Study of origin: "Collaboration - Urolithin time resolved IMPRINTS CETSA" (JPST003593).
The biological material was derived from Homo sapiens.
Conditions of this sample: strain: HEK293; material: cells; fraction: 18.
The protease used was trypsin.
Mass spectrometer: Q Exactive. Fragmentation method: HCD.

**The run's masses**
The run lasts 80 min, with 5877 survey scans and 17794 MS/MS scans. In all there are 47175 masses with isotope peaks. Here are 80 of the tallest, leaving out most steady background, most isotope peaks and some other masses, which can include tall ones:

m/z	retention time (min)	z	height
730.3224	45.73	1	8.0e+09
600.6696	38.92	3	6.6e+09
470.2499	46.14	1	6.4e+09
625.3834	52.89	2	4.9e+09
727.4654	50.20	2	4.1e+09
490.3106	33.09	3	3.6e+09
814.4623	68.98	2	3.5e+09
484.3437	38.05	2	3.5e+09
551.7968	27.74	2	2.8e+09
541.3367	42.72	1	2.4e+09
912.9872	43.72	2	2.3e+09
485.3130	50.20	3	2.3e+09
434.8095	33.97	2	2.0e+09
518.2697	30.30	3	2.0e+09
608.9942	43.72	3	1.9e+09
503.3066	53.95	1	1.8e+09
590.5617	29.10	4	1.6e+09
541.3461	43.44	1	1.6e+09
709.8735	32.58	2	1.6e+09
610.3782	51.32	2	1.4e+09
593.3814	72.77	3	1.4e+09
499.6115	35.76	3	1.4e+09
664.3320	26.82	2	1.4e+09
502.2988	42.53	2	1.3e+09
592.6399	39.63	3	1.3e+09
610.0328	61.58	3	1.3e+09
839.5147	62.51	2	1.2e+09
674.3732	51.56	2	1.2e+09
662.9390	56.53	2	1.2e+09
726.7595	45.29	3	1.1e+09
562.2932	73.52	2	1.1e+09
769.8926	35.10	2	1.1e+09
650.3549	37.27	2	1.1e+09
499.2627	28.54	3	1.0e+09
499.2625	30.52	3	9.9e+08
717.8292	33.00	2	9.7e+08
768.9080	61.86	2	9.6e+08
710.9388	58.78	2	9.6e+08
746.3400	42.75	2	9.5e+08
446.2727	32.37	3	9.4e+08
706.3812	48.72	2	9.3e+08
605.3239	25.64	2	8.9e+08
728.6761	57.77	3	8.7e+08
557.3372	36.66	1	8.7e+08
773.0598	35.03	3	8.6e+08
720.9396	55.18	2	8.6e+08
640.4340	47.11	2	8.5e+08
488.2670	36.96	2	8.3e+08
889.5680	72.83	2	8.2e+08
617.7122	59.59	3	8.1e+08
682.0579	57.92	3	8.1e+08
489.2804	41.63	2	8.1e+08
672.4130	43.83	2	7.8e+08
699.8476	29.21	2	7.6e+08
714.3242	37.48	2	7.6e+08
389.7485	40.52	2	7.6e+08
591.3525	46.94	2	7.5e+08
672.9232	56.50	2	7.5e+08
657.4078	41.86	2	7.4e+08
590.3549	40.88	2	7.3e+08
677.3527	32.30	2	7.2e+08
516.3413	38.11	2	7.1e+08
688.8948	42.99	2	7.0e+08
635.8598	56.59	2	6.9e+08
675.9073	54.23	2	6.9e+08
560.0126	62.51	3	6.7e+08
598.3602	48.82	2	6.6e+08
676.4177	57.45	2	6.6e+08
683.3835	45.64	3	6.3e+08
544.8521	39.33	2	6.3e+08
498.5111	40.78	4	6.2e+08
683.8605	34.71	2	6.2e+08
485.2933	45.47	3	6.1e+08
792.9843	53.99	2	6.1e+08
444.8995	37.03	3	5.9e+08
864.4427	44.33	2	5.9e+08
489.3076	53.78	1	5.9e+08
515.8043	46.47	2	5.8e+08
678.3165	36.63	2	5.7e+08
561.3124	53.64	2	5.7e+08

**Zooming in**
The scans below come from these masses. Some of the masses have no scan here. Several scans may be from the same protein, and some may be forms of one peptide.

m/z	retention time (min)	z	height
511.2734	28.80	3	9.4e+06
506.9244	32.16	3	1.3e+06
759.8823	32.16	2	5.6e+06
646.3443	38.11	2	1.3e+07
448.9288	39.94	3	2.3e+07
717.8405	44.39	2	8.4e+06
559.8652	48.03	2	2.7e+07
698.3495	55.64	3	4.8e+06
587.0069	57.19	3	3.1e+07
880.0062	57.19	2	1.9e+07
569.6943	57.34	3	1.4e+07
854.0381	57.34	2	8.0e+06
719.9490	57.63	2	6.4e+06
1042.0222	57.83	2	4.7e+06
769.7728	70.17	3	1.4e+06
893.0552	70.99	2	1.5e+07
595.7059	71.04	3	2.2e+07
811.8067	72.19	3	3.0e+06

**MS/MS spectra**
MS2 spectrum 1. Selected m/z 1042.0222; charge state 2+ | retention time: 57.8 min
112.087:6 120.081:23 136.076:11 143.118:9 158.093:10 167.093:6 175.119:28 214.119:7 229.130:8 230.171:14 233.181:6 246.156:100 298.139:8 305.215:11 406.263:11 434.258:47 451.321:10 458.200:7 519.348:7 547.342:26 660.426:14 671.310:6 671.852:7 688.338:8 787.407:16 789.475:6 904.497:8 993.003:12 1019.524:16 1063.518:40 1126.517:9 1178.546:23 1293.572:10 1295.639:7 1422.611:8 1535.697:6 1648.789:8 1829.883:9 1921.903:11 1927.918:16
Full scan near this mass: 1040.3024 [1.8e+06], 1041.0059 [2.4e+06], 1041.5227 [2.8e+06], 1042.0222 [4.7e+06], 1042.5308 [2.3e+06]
Candidates:
1. (tmtpro)-ELIEDDFEVNVNDAR isolated at M+1	99%
Fragment matches:
| m/z | ion |
|---|---|
| 175.119 | y1 |
| 246.156 | y2 |
| 688.338 | y6 |
| 787.407 | y7 |
| 1063.518 | y9 |
| 1178.546 | y10 |
| 1293.572 | y11 |
| 1422.611 | y12 |
| 1535.697 | y13 |
| 1648.789 | y14 |
| 434.258 | b1 |
| 547.342 | b2 |
| 660.426 | b3 |
| 789.475 | b4 |
| 904.497 | b5 |
| 1019.524 | b6 |
| 1295.639 | b8 |
| 158.093 | y1-NH3 |
| 229.130 | y2-NH3 |
| 458.200 | y4-NH3 |
| 671.310 | y6-NH3 |
| 406.263 | a1 |
| 519.348 | a2 |
| 214.119 | int(VN) |
| 112.087 | immonium R-NH3 |
| 120.081 | immonium F |
| 305.215 | cleaved tag |

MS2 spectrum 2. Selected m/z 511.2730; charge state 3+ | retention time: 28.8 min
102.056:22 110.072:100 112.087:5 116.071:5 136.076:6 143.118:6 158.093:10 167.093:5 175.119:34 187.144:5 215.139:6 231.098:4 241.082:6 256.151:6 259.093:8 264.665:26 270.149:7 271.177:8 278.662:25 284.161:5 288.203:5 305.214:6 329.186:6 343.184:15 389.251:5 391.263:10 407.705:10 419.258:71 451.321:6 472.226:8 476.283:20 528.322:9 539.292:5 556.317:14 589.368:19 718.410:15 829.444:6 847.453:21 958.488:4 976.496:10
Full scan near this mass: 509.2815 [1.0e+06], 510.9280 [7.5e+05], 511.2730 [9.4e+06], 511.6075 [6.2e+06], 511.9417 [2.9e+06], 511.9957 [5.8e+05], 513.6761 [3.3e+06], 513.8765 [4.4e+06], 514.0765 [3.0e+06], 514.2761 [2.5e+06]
Candidates:
1. (tmtpro)-NHEEEISTLR	99%
Fragment matches:
| m/z | ion |
|---|---|
| 175.119 | y1 |
| 288.203 | y2 |
| 389.251 | y3 |
| 476.283 | y4 |
| 589.368 | y5 |
| 718.410 | y6 |
| 847.453 | y7 |
| 976.496 | y8 |
| 419.258 | b1 |
| 556.317 | b2 |
| 278.662 | b2++ |
| 343.184 | b3++ |
| 407.705 | b4++ |
| 472.226 | b5++ |
| 158.093 | y1-NH3 |
| 271.177 | y2-NH3 |
| 829.444 | y7-H2O |
| 958.488 | y8-H2O |
| 539.292 | b2-NH3 |
| 270.149 | b2-NH3++ |
| 391.263 | a1 |
| 528.322 | a2 |
| 187.144 | int(TL-CO) |
| 215.139 | int(TL) |
| 231.098 | int(EE-CO) |
| 241.082 | int(EE-H2O) |
| 259.093 | int(EE) |
| 102.056 | immonium E |
| 110.072 | immonium H |
| 112.087 | immonium R-NH3 |
| 305.214 | cleaved tag |

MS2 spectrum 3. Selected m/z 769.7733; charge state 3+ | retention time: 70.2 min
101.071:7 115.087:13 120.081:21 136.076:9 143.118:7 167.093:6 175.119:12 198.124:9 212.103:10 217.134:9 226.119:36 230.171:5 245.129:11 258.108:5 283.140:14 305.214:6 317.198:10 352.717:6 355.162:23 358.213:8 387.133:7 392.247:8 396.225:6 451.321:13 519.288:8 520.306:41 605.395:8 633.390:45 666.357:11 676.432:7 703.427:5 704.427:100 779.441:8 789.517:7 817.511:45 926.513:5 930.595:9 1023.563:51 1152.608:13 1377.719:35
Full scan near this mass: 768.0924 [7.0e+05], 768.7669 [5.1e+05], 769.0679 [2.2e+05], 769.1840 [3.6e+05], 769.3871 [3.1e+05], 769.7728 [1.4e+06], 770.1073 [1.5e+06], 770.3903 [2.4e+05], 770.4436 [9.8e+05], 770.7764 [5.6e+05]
Candidates:
1. (tmtpro)-SQLAIIPQEPFLFSGTVR	99%
Fragment matches:
| m/z | ion |
|---|---|
| 175.119 | y1 |
| 519.288 | y5 |
| 666.357 | y6 |
| 779.441 | y7 |
| 926.513 | y8 |
| 1023.563 | y9 |
| 1152.608 | y10 |
| 1377.719 | y12 |
| 392.247 | b1 |
| 520.306 | b2 |
| 633.390 | b3 |
| 704.427 | b4 |
| 817.511 | b5 |
| 930.595 | b6 |
| 358.213 | y3-NH3 |
| 605.395 | a3 |
| 676.432 | a4 |
| 789.517 | a5 |
| 198.124 | int(PQ-CO) |
| 217.134 | int(PF-CO) |
| 226.119 | int(PQ) |
| 245.129 | int(PF) |
| 258.108 | int(QE) |
| 355.162 | int(PQE) |
| 101.071 | immonium Q |
| 120.081 | immonium F |
| 305.214 | cleaved tag |

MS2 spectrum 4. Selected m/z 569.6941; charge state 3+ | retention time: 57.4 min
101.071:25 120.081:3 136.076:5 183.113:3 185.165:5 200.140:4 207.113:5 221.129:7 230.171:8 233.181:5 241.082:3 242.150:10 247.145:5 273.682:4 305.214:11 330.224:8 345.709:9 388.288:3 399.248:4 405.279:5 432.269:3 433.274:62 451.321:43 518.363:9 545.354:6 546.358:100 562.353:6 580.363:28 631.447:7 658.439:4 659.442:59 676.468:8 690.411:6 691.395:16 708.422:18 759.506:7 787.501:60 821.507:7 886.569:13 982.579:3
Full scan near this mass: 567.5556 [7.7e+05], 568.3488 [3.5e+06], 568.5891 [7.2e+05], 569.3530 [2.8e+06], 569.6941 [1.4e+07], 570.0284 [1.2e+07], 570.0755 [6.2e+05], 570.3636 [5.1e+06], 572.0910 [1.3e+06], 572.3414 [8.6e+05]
Candidates:
1. (tmtpro)-QLLQVIQEK(tmtpro)	99%
Fragment matches:
| m/z | ion |
|---|---|
| 451.321 | y1 |
| 580.363 | y2 |
| 708.422 | y3 |
| 821.507 | y4 |
| 433.274 | b1 |
| 546.358 | b2 |
| 659.442 | b3 |
| 787.501 | b4 |
| 886.569 | b5 |
| 562.353 | y2-H2O |
| 690.411 | y3-H2O |
| 691.395 | y3-NH3 |
| 345.709 | y3-H2O++ |
| 405.279 | a1 |
| 518.363 | a2 |
| 631.447 | a3 |
| 759.506 | a4 |
| 242.150 | int(LQ) |
| 101.071 | immonium Q |
| 305.214 | cleaved tag |

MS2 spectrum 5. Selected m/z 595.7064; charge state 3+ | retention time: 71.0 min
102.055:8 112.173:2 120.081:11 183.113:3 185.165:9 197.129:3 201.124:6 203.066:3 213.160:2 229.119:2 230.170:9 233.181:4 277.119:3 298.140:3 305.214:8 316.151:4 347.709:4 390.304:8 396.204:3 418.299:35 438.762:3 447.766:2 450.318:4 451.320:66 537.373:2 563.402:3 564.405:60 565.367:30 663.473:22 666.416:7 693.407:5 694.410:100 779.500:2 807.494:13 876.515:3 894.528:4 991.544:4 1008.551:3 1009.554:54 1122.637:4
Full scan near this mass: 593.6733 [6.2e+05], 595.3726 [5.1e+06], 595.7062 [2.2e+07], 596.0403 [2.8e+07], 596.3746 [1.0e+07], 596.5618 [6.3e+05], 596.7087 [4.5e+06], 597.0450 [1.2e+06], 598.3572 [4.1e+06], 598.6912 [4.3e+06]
Candidates:
1. (tmtpro)-LFEISDIVIK(tmtpro)	99%
Fragment matches:
| m/z | ion |
|---|---|
| 451.320 | y1 |
| 564.405 | y2 |
| 663.473 | y3 |
| 418.299 | b1 |
| 565.367 | b2 |
| 694.410 | b3 |
| 807.494 | b4 |
| 894.528 | b5 |
| 1009.554 | b6 |
| 1122.637 | b7 |
| 876.515 | b5-H2O |
| 991.544 | b6-H2O |
| 390.304 | a1 |
| 537.373 | a2 |
| 666.416 | a3 |
| 779.500 | a4 |
| 183.113 | int(IS-H2O) |
| 185.165 | int(IV-CO) |
| 201.124 | int(IS) |
| 203.066 | int(SD) |
| 213.160 | int(IV) |
| 229.119 | int(DI) |
| 277.119 | int(FE) |
| 298.140 | int(ISD-H2O) |
| 316.151 | int(ISD) |
| 102.055 | immonium E |
| 120.081 | immonium F |
| 305.214 | cleaved tag |

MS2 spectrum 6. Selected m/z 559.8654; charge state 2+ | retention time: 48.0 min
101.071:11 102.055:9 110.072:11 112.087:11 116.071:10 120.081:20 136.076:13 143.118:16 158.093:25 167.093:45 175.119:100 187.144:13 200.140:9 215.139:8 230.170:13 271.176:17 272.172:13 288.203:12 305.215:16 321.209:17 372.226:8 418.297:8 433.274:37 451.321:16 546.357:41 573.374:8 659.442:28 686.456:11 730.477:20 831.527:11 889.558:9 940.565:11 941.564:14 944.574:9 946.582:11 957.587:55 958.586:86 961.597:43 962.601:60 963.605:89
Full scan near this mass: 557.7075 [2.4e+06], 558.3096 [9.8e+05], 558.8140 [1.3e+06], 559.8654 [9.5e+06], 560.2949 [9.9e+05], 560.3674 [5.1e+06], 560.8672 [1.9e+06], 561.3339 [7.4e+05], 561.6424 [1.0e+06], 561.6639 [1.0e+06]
Candidates:
1. (tmtpro)-QLLATLR	99%
Fragment matches:
| m/z | ion |
|---|---|
| 175.119 | y1 |
| 288.203 | y2 |
| 573.374 | y5 |
| 686.456 | y6 |
| 433.274 | b1 |
| 546.357 | b2 |
| 659.442 | b3 |
| 730.477 | b4 |
| 831.527 | b5 |
| 158.093 | y1-NH3 |
| 271.176 | y2-NH3 |
| 372.226 | y3-NH3 |
| 101.071 | immonium Q |
| 112.087 | immonium R-NH3 |
| 305.215 | cleaved tag |

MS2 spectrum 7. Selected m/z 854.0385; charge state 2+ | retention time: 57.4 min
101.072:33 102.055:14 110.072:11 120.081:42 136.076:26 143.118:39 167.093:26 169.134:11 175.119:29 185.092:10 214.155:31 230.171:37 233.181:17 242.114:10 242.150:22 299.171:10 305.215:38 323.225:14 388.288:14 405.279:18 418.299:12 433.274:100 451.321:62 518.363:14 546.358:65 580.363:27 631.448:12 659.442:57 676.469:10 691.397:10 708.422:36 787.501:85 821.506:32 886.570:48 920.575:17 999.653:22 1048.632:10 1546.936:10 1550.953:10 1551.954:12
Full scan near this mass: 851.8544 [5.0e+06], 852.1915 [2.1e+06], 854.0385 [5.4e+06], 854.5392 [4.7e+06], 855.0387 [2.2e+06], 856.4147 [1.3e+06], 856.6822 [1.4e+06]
The same neutral mass as scan 4, at another charge and at about the same time. Shared peaks include scan 4's b2, b3, b4, b5, y1, y2, y3 and y4.
Candidates:
1. (tmtpro)-QLLQVIQEK(tmtpro)	99%
Fragment matches:
| m/z | ion |
|---|---|
| 451.321 | y1 |
| 580.363 | y2 |
| 708.422 | y3 |
| 821.506 | y4 |
| 920.575 | y5 |
| 1048.632 | y6 |
| 433.274 | b1 |
| 546.358 | b2 |
| 659.442 | b3 |
| 787.501 | b4 |
| 886.570 | b5 |
| 999.653 | b6 |
| 691.397 | y3-NH3 |
| 405.279 | a1 |
| 518.363 | a2 |
| 631.448 | a3 |
| 214.155 | int(LQ-CO) |
| 242.150 | int(LQ) |
| 101.072 | immonium Q |
| 102.055 | immonium E |
| 305.215 | cleaved tag |

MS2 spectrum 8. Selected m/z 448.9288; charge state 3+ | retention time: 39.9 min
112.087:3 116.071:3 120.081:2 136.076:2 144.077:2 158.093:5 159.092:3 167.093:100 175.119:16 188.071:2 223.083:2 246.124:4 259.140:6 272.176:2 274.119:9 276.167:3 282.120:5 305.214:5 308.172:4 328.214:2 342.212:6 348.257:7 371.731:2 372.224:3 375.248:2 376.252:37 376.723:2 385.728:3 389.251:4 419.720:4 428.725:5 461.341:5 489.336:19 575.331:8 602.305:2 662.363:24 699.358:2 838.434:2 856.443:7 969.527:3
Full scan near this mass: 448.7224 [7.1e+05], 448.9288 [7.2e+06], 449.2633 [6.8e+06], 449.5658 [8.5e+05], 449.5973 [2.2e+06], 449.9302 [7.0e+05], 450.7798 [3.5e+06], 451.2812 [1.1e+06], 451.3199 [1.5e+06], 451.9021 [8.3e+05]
Candidates:
1. (tmtpro)-AIH(cam)SWLTR	90%
Fragment matches:
| m/z | ion |
|---|---|
| 175.119 | y1 |
| 276.167 | y2 |
| 389.251 | y3 |
| 575.331 | y4 |
| 662.363 | y5 |
| 856.443 | y6 |
| 428.725 | y6++ |
| 969.527 | y7 |
| 376.252 | b1 |
| 489.336 | b2 |
| 342.212 | b3++ |
| 385.728 | b4++ |
| 158.093 | y1-NH3 |
| 259.140 | y2-NH3 |
| 372.224 | y3-NH3 |
| 838.434 | y6-H2O |
| 419.720 | y6-H2O++ |
| 376.723 | b4-H2O++ |
| 348.257 | a1 |
| 461.341 | a2 |
| 246.124 | int(SW-CO) |
| 274.119 | int(SW) |
| 282.120 | int(H(cam)S) |
| 308.172 | int(IH(cam)) |
| 112.087 | immonium R-NH3 |
| 159.092 | immonium W |
| 305.214 | cleaved tag |

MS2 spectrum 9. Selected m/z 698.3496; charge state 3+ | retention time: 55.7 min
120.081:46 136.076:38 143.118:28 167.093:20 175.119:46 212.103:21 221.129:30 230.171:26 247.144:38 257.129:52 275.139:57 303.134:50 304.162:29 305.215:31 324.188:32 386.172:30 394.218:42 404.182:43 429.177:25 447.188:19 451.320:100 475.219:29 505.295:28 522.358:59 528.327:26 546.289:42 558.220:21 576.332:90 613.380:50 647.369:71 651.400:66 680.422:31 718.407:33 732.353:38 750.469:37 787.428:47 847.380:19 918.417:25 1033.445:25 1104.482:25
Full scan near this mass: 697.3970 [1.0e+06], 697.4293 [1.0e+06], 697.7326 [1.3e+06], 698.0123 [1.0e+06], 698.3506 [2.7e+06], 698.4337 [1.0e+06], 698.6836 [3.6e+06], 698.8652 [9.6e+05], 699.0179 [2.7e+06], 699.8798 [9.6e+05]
Candidates:
1. (tmtpro)-AEAAASALADADADLEER	99%
Fragment matches:
| m/z | ion |
|---|---|
| 175.119 | y1 |
| 304.162 | y2 |
| 546.289 | y4 |
| 732.353 | y6 |
| 847.380 | y7 |
| 918.417 | y8 |
| 1033.445 | y9 |
| 1104.482 | y10 |
| 505.295 | b2 |
| 576.332 | b3 |
| 647.369 | b4 |
| 718.407 | b5 |
| 787.428 | b6-H2O |
| 305.215 | cleaved tag |

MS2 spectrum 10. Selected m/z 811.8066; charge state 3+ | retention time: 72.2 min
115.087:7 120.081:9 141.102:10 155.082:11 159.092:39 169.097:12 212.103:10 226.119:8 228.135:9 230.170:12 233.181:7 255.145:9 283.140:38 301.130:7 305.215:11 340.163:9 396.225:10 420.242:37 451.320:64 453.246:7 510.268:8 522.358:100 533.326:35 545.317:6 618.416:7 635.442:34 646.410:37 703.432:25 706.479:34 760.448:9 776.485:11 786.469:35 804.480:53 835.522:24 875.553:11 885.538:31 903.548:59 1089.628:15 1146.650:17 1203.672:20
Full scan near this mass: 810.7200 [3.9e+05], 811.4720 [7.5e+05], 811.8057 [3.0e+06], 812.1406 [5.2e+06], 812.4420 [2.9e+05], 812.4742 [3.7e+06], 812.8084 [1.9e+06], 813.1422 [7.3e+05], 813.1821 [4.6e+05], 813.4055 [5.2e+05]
Candidates:
1. (tmtpro)-DLLGTVWGGPANLEAIAK(tmtpro)	99%
Fragment matches:
| m/z | ion |
|---|---|
| 451.320 | y1 |
| 522.358 | y2 |
| 635.442 | y3 |
| 706.479 | y4 |
| 835.522 | y5 |
| 420.242 | b1 |
| 533.326 | b2 |
| 646.410 | b3 |
| 703.432 | b4 |
| 804.480 | b5 |
| 903.548 | b6 |
| 1089.628 | b7 |
| 1146.650 | b8 |
| 1203.672 | b9 |
| 786.469 | b5-H2O |
| 885.538 | b6-H2O |
| 618.416 | a3 |
| 776.485 | a5 |
| 875.553 | a6 |
| 141.102 | int(PA-CO) |
| 155.082 | int(GP) |
| 169.097 | int(PA) |
| 212.103 | int(GGP) |
| 226.119 | int(GPA) |
| 228.135 | int(NL) |
| 283.140 | int(PAN) |
| 301.130 | int(WGG) |
| 340.163 | int(GPAN) |
| 396.225 | int(PANL) |
| 159.092 | immonium W |
| 305.215 | cleaved tag |

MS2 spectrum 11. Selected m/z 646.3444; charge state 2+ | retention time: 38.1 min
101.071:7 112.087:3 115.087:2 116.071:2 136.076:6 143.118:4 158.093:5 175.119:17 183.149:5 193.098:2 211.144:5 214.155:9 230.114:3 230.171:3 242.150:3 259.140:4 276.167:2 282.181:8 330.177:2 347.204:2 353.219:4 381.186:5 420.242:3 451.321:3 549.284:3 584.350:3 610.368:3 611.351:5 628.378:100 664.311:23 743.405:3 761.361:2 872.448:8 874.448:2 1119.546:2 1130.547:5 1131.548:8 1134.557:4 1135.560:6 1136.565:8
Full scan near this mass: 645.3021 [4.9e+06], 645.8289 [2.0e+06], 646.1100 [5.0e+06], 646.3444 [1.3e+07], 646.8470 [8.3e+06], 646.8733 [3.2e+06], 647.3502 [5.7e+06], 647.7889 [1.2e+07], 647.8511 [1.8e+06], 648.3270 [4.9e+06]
Candidates:
1. (tmtpro)-DEDPLAATR	99%
Fragment matches:
| m/z | ion |
|---|---|
| 175.119 | y1 |
| 276.167 | y2 |
| 347.204 | y3 |
| 628.378 | y6 |
| 743.405 | y7 |
| 872.448 | y8 |
| 420.242 | b1 |
| 549.284 | b2 |
| 664.311 | b3 |
| 761.361 | b4 |
| 874.448 | b5 |
| 158.093 | y1-NH3 |
| 259.140 | y2-NH3 |
| 330.177 | y3-NH3 |
| 610.368 | y6-H2O |
| 611.351 | y6-NH3 |
| 183.149 | int(PL-CO) |
| 211.144 | int(PL) |
| 282.181 | int(PLA) |
| 353.219 | int(PLAA) |
| 112.087 | immonium R-NH3 |

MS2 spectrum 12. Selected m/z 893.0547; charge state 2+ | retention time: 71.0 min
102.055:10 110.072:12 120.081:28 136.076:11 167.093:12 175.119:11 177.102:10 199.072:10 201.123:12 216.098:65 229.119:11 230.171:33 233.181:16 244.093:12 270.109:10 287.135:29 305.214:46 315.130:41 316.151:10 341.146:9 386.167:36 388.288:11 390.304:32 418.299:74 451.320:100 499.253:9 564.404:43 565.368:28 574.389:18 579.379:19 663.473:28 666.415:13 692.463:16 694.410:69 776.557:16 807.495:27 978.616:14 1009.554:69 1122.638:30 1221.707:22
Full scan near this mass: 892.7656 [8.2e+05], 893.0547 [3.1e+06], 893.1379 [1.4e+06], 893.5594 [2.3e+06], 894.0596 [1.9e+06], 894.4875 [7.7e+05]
Same neutral mass as scan 5, in a different charge state and at about the same time. Shared peaks include scan 5's b2, b3, b4, b6, b7, y1, y2 and y3.
Candidates:
1. (tmtpro)-LFEISDIVIK(tmtpro)	99%
Fragment matches:
| m/z | ion |
|---|---|
| 451.320 | y1 |
| 564.404 | y2 |
| 663.473 | y3 |
| 776.557 | y4 |
| 978.616 | y6 |
| 418.299 | b1 |
| 565.368 | b2 |
| 694.410 | b3 |
| 807.495 | b4 |
| 1009.554 | b6 |
| 1122.638 | b7 |
| 1221.707 | b8 |
| 390.304 | a1 |
| 666.415 | a3 |
| 201.123 | int(IS) |
| 229.119 | int(DI) |
| 316.151 | int(ISD) |
| 102.055 | immonium E |
| 120.081 | immonium F |
| 305.214 | cleaved tag |

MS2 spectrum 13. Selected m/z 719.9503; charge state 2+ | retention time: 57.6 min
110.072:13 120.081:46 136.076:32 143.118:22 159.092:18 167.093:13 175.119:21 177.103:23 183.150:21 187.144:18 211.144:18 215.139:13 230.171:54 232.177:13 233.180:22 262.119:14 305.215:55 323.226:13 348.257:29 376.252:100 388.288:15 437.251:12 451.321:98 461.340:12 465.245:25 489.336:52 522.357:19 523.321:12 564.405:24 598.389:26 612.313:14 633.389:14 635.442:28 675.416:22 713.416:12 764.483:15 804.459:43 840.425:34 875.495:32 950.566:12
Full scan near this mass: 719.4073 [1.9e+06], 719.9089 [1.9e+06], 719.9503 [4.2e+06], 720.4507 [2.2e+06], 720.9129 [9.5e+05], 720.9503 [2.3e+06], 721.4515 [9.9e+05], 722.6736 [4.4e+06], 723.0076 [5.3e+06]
Candidates:
1. (tmtpro)-ALWQ(deam)ALK(tmtpro)	99%
Fragment matches:
| m/z | ion |
|---|---|
| 451.321 | y1 |
| 564.405 | y2 |
| 635.442 | y3 |
| 764.483 | y4 |
| 950.566 | y5 |
| 376.252 | b1 |
| 489.336 | b2 |
| 675.416 | b3 |
| 804.459 | b4 |
| 875.495 | b5 |
| 348.257 | a1 |
| 461.340 | a2 |
| 159.092 | immonium W |
| 305.215 | cleaved tag |

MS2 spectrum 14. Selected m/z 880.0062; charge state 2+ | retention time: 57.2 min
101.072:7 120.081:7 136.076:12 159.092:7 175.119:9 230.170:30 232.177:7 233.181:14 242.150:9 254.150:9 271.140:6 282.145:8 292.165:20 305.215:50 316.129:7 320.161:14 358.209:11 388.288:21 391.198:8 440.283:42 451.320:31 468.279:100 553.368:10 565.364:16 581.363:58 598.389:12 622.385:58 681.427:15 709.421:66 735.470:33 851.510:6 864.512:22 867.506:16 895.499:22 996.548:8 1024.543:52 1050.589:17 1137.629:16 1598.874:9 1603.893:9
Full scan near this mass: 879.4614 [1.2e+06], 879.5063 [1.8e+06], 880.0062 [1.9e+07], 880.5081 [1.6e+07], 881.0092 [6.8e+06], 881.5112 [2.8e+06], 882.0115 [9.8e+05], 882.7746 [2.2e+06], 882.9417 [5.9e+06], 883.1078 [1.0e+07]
Candidates:
1. (tmtpro)-YLQWEIGNK(tmtpro)	99%
Fragment matches:
| m/z | ion |
|---|---|
| 451.320 | y1 |
| 565.364 | y2 |
| 622.385 | y3 |
| 735.470 | y4 |
| 864.512 | y5 |
| 1050.589 | y6 |
| 468.279 | b1 |
| 581.363 | b2 |
| 709.421 | b3 |
| 895.499 | b4 |
| 1024.543 | b5 |
| 1137.629 | b6 |
| 440.283 | a1 |
| 553.368 | a2 |
| 681.427 | a3 |
| 867.506 | a4 |
| 996.548 | a5 |
| 242.150 | int(LQ) |
| 316.129 | int(WE) |
| 101.072 | immonium Q |
| 136.076 | immonium Y |
| 159.092 | immonium W |
| 305.215 | cleaved tag |

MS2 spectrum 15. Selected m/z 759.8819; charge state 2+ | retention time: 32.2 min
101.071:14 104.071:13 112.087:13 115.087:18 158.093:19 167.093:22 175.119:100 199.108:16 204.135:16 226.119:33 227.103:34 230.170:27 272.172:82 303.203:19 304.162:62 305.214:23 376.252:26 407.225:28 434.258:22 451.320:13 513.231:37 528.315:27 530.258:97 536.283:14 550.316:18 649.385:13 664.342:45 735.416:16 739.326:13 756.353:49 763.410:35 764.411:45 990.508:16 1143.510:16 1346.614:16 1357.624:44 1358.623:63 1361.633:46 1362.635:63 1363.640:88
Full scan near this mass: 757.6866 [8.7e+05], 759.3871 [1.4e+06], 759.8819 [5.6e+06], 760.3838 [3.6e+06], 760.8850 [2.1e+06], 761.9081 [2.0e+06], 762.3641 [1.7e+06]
Candidates:
1. (tmtpro)-AC(cam)QVPEPEER	99%
Fragment matches:
| m/z | ion |
|---|---|
| 175.119 | y1 |
| 304.162 | y2 |
| 530.258 | y4 |
| 756.353 | y6 |
| 1143.510 | y9 |
| 376.252 | b1 |
| 536.283 | b2 |
| 664.342 | b3 |
| 763.410 | b4 |
| 158.093 | y1-NH3 |
| 513.231 | y4-NH3 |
| 739.326 | y6-NH3 |
| 735.416 | a4 |
| 101.071 | immonium Q |
| 112.087 | immonium R-NH3 |
| 305.214 | cleaved tag |

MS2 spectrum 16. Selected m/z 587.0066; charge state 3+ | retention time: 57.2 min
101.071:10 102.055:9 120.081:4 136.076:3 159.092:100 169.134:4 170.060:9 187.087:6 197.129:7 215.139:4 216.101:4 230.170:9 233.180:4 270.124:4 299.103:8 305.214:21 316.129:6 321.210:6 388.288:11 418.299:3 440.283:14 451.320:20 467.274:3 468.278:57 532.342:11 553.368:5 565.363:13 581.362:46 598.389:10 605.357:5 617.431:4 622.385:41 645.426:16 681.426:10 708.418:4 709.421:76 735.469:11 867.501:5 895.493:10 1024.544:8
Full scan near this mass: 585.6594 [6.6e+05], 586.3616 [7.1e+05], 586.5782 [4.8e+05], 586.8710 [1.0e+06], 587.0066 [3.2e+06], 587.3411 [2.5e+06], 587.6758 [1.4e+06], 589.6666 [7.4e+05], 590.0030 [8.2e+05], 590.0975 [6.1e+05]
Same neutral mass as scan 14, at another charge and at about the same time. The peaks in common include that scan's b2, b3, b4, b5, y1, y2, y3 and y4.
Candidates:
1. (tmtpro)-YLQWEIGNK(tmtpro)	99%
Fragment matches:
| m/z | ion |
|---|---|
| 451.320 | y1 |
| 565.363 | y2 |
| 622.385 | y3 |
| 735.469 | y4 |
| 468.278 | b1 |
| 581.362 | b2 |
| 709.421 | b3 |
| 895.493 | b4 |
| 1024.544 | b5 |
| 605.357 | y3-NH3 |
| 440.283 | a1 |
| 553.368 | a2 |
| 681.426 | a3 |
| 867.501 | a4 |
| 316.129 | int(WE) |
| 101.071 | immonium Q |
| 102.055 | immonium E |
| 136.076 | immonium Y |
| 159.092 | immonium W |
| 305.214 | cleaved tag |

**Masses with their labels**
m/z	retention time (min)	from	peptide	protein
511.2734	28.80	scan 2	(tmtpro)-NHEEEISTLR	KRT19 (or a close relative)
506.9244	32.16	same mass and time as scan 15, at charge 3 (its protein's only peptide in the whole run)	(tmtpro)-AC(cam)QVPEPEER	IQGAP3 (rests on one peptide)
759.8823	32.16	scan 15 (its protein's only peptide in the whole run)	(tmtpro)-AC(cam)QVPEPEER	IQGAP3 (rests on one peptide)
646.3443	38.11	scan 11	(tmtpro)-DEDPLAATR	TRMT10C
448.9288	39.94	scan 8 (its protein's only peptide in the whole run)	(tmtpro)-AIH(cam)SWLTR	PSMB4 (rests on one peptide)
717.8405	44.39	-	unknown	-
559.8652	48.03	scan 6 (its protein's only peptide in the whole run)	(tmtpro)-QLLATLR	RRP8 (rests on one peptide)
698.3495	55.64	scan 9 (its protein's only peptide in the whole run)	(tmtpro)-AEAAASALADADADLEER	CHMP2A (rests on one peptide)
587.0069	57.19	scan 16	(tmtpro)-YLQWEIGNK(tmtpro)	TRMT10C
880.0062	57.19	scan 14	(tmtpro)-YLQWEIGNK(tmtpro)	TRMT10C
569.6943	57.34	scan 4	(tmtpro)-QLLQVIQEK(tmtpro)	ESF1
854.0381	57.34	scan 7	(tmtpro)-QLLQVIQEK(tmtpro)	ESF1
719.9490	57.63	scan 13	(tmtpro)-ALWQ(deam)ALK(tmtpro)	ABCC10
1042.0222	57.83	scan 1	(tmtpro)-ELIEDDFEVNVNDAR isolated at M+1	ESF1
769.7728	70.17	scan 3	(tmtpro)-SQLAIIPQEPFLFSGTVR	ABCC10
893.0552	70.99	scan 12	(tmtpro)-LFEISDIVIK(tmtpro)	FARSB
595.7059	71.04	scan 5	(tmtpro)-LFEISDIVIK(tmtpro)	FARSB
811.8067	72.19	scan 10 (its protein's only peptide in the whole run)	(tmtpro)-DLLGTVWGGPANLEAIAK(tmtpro)	ECHDC1 (rests on one peptide)

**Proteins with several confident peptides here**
- Scans 1, 4 and 7: 2 peptides of ESF1 homolog (ESF1, Q9H501). These scans cover residues 584-592 and 747-761 of its 851 residues.
- Scans 3 and 13: 2 peptides of ATP-binding cassette sub-family C member 10 (ABCC10, Q5T3U5). These scans cover residues 1321-1338 and 1351-1357 of its 1492 residues.
- Scans 11, 14 and 16: 2 peptides of tRNA methyltransferase 10 homolog C (TRMT10C, Q7L0Y3). These scans cover residues 87-95 and 341-349 of its 403 residues.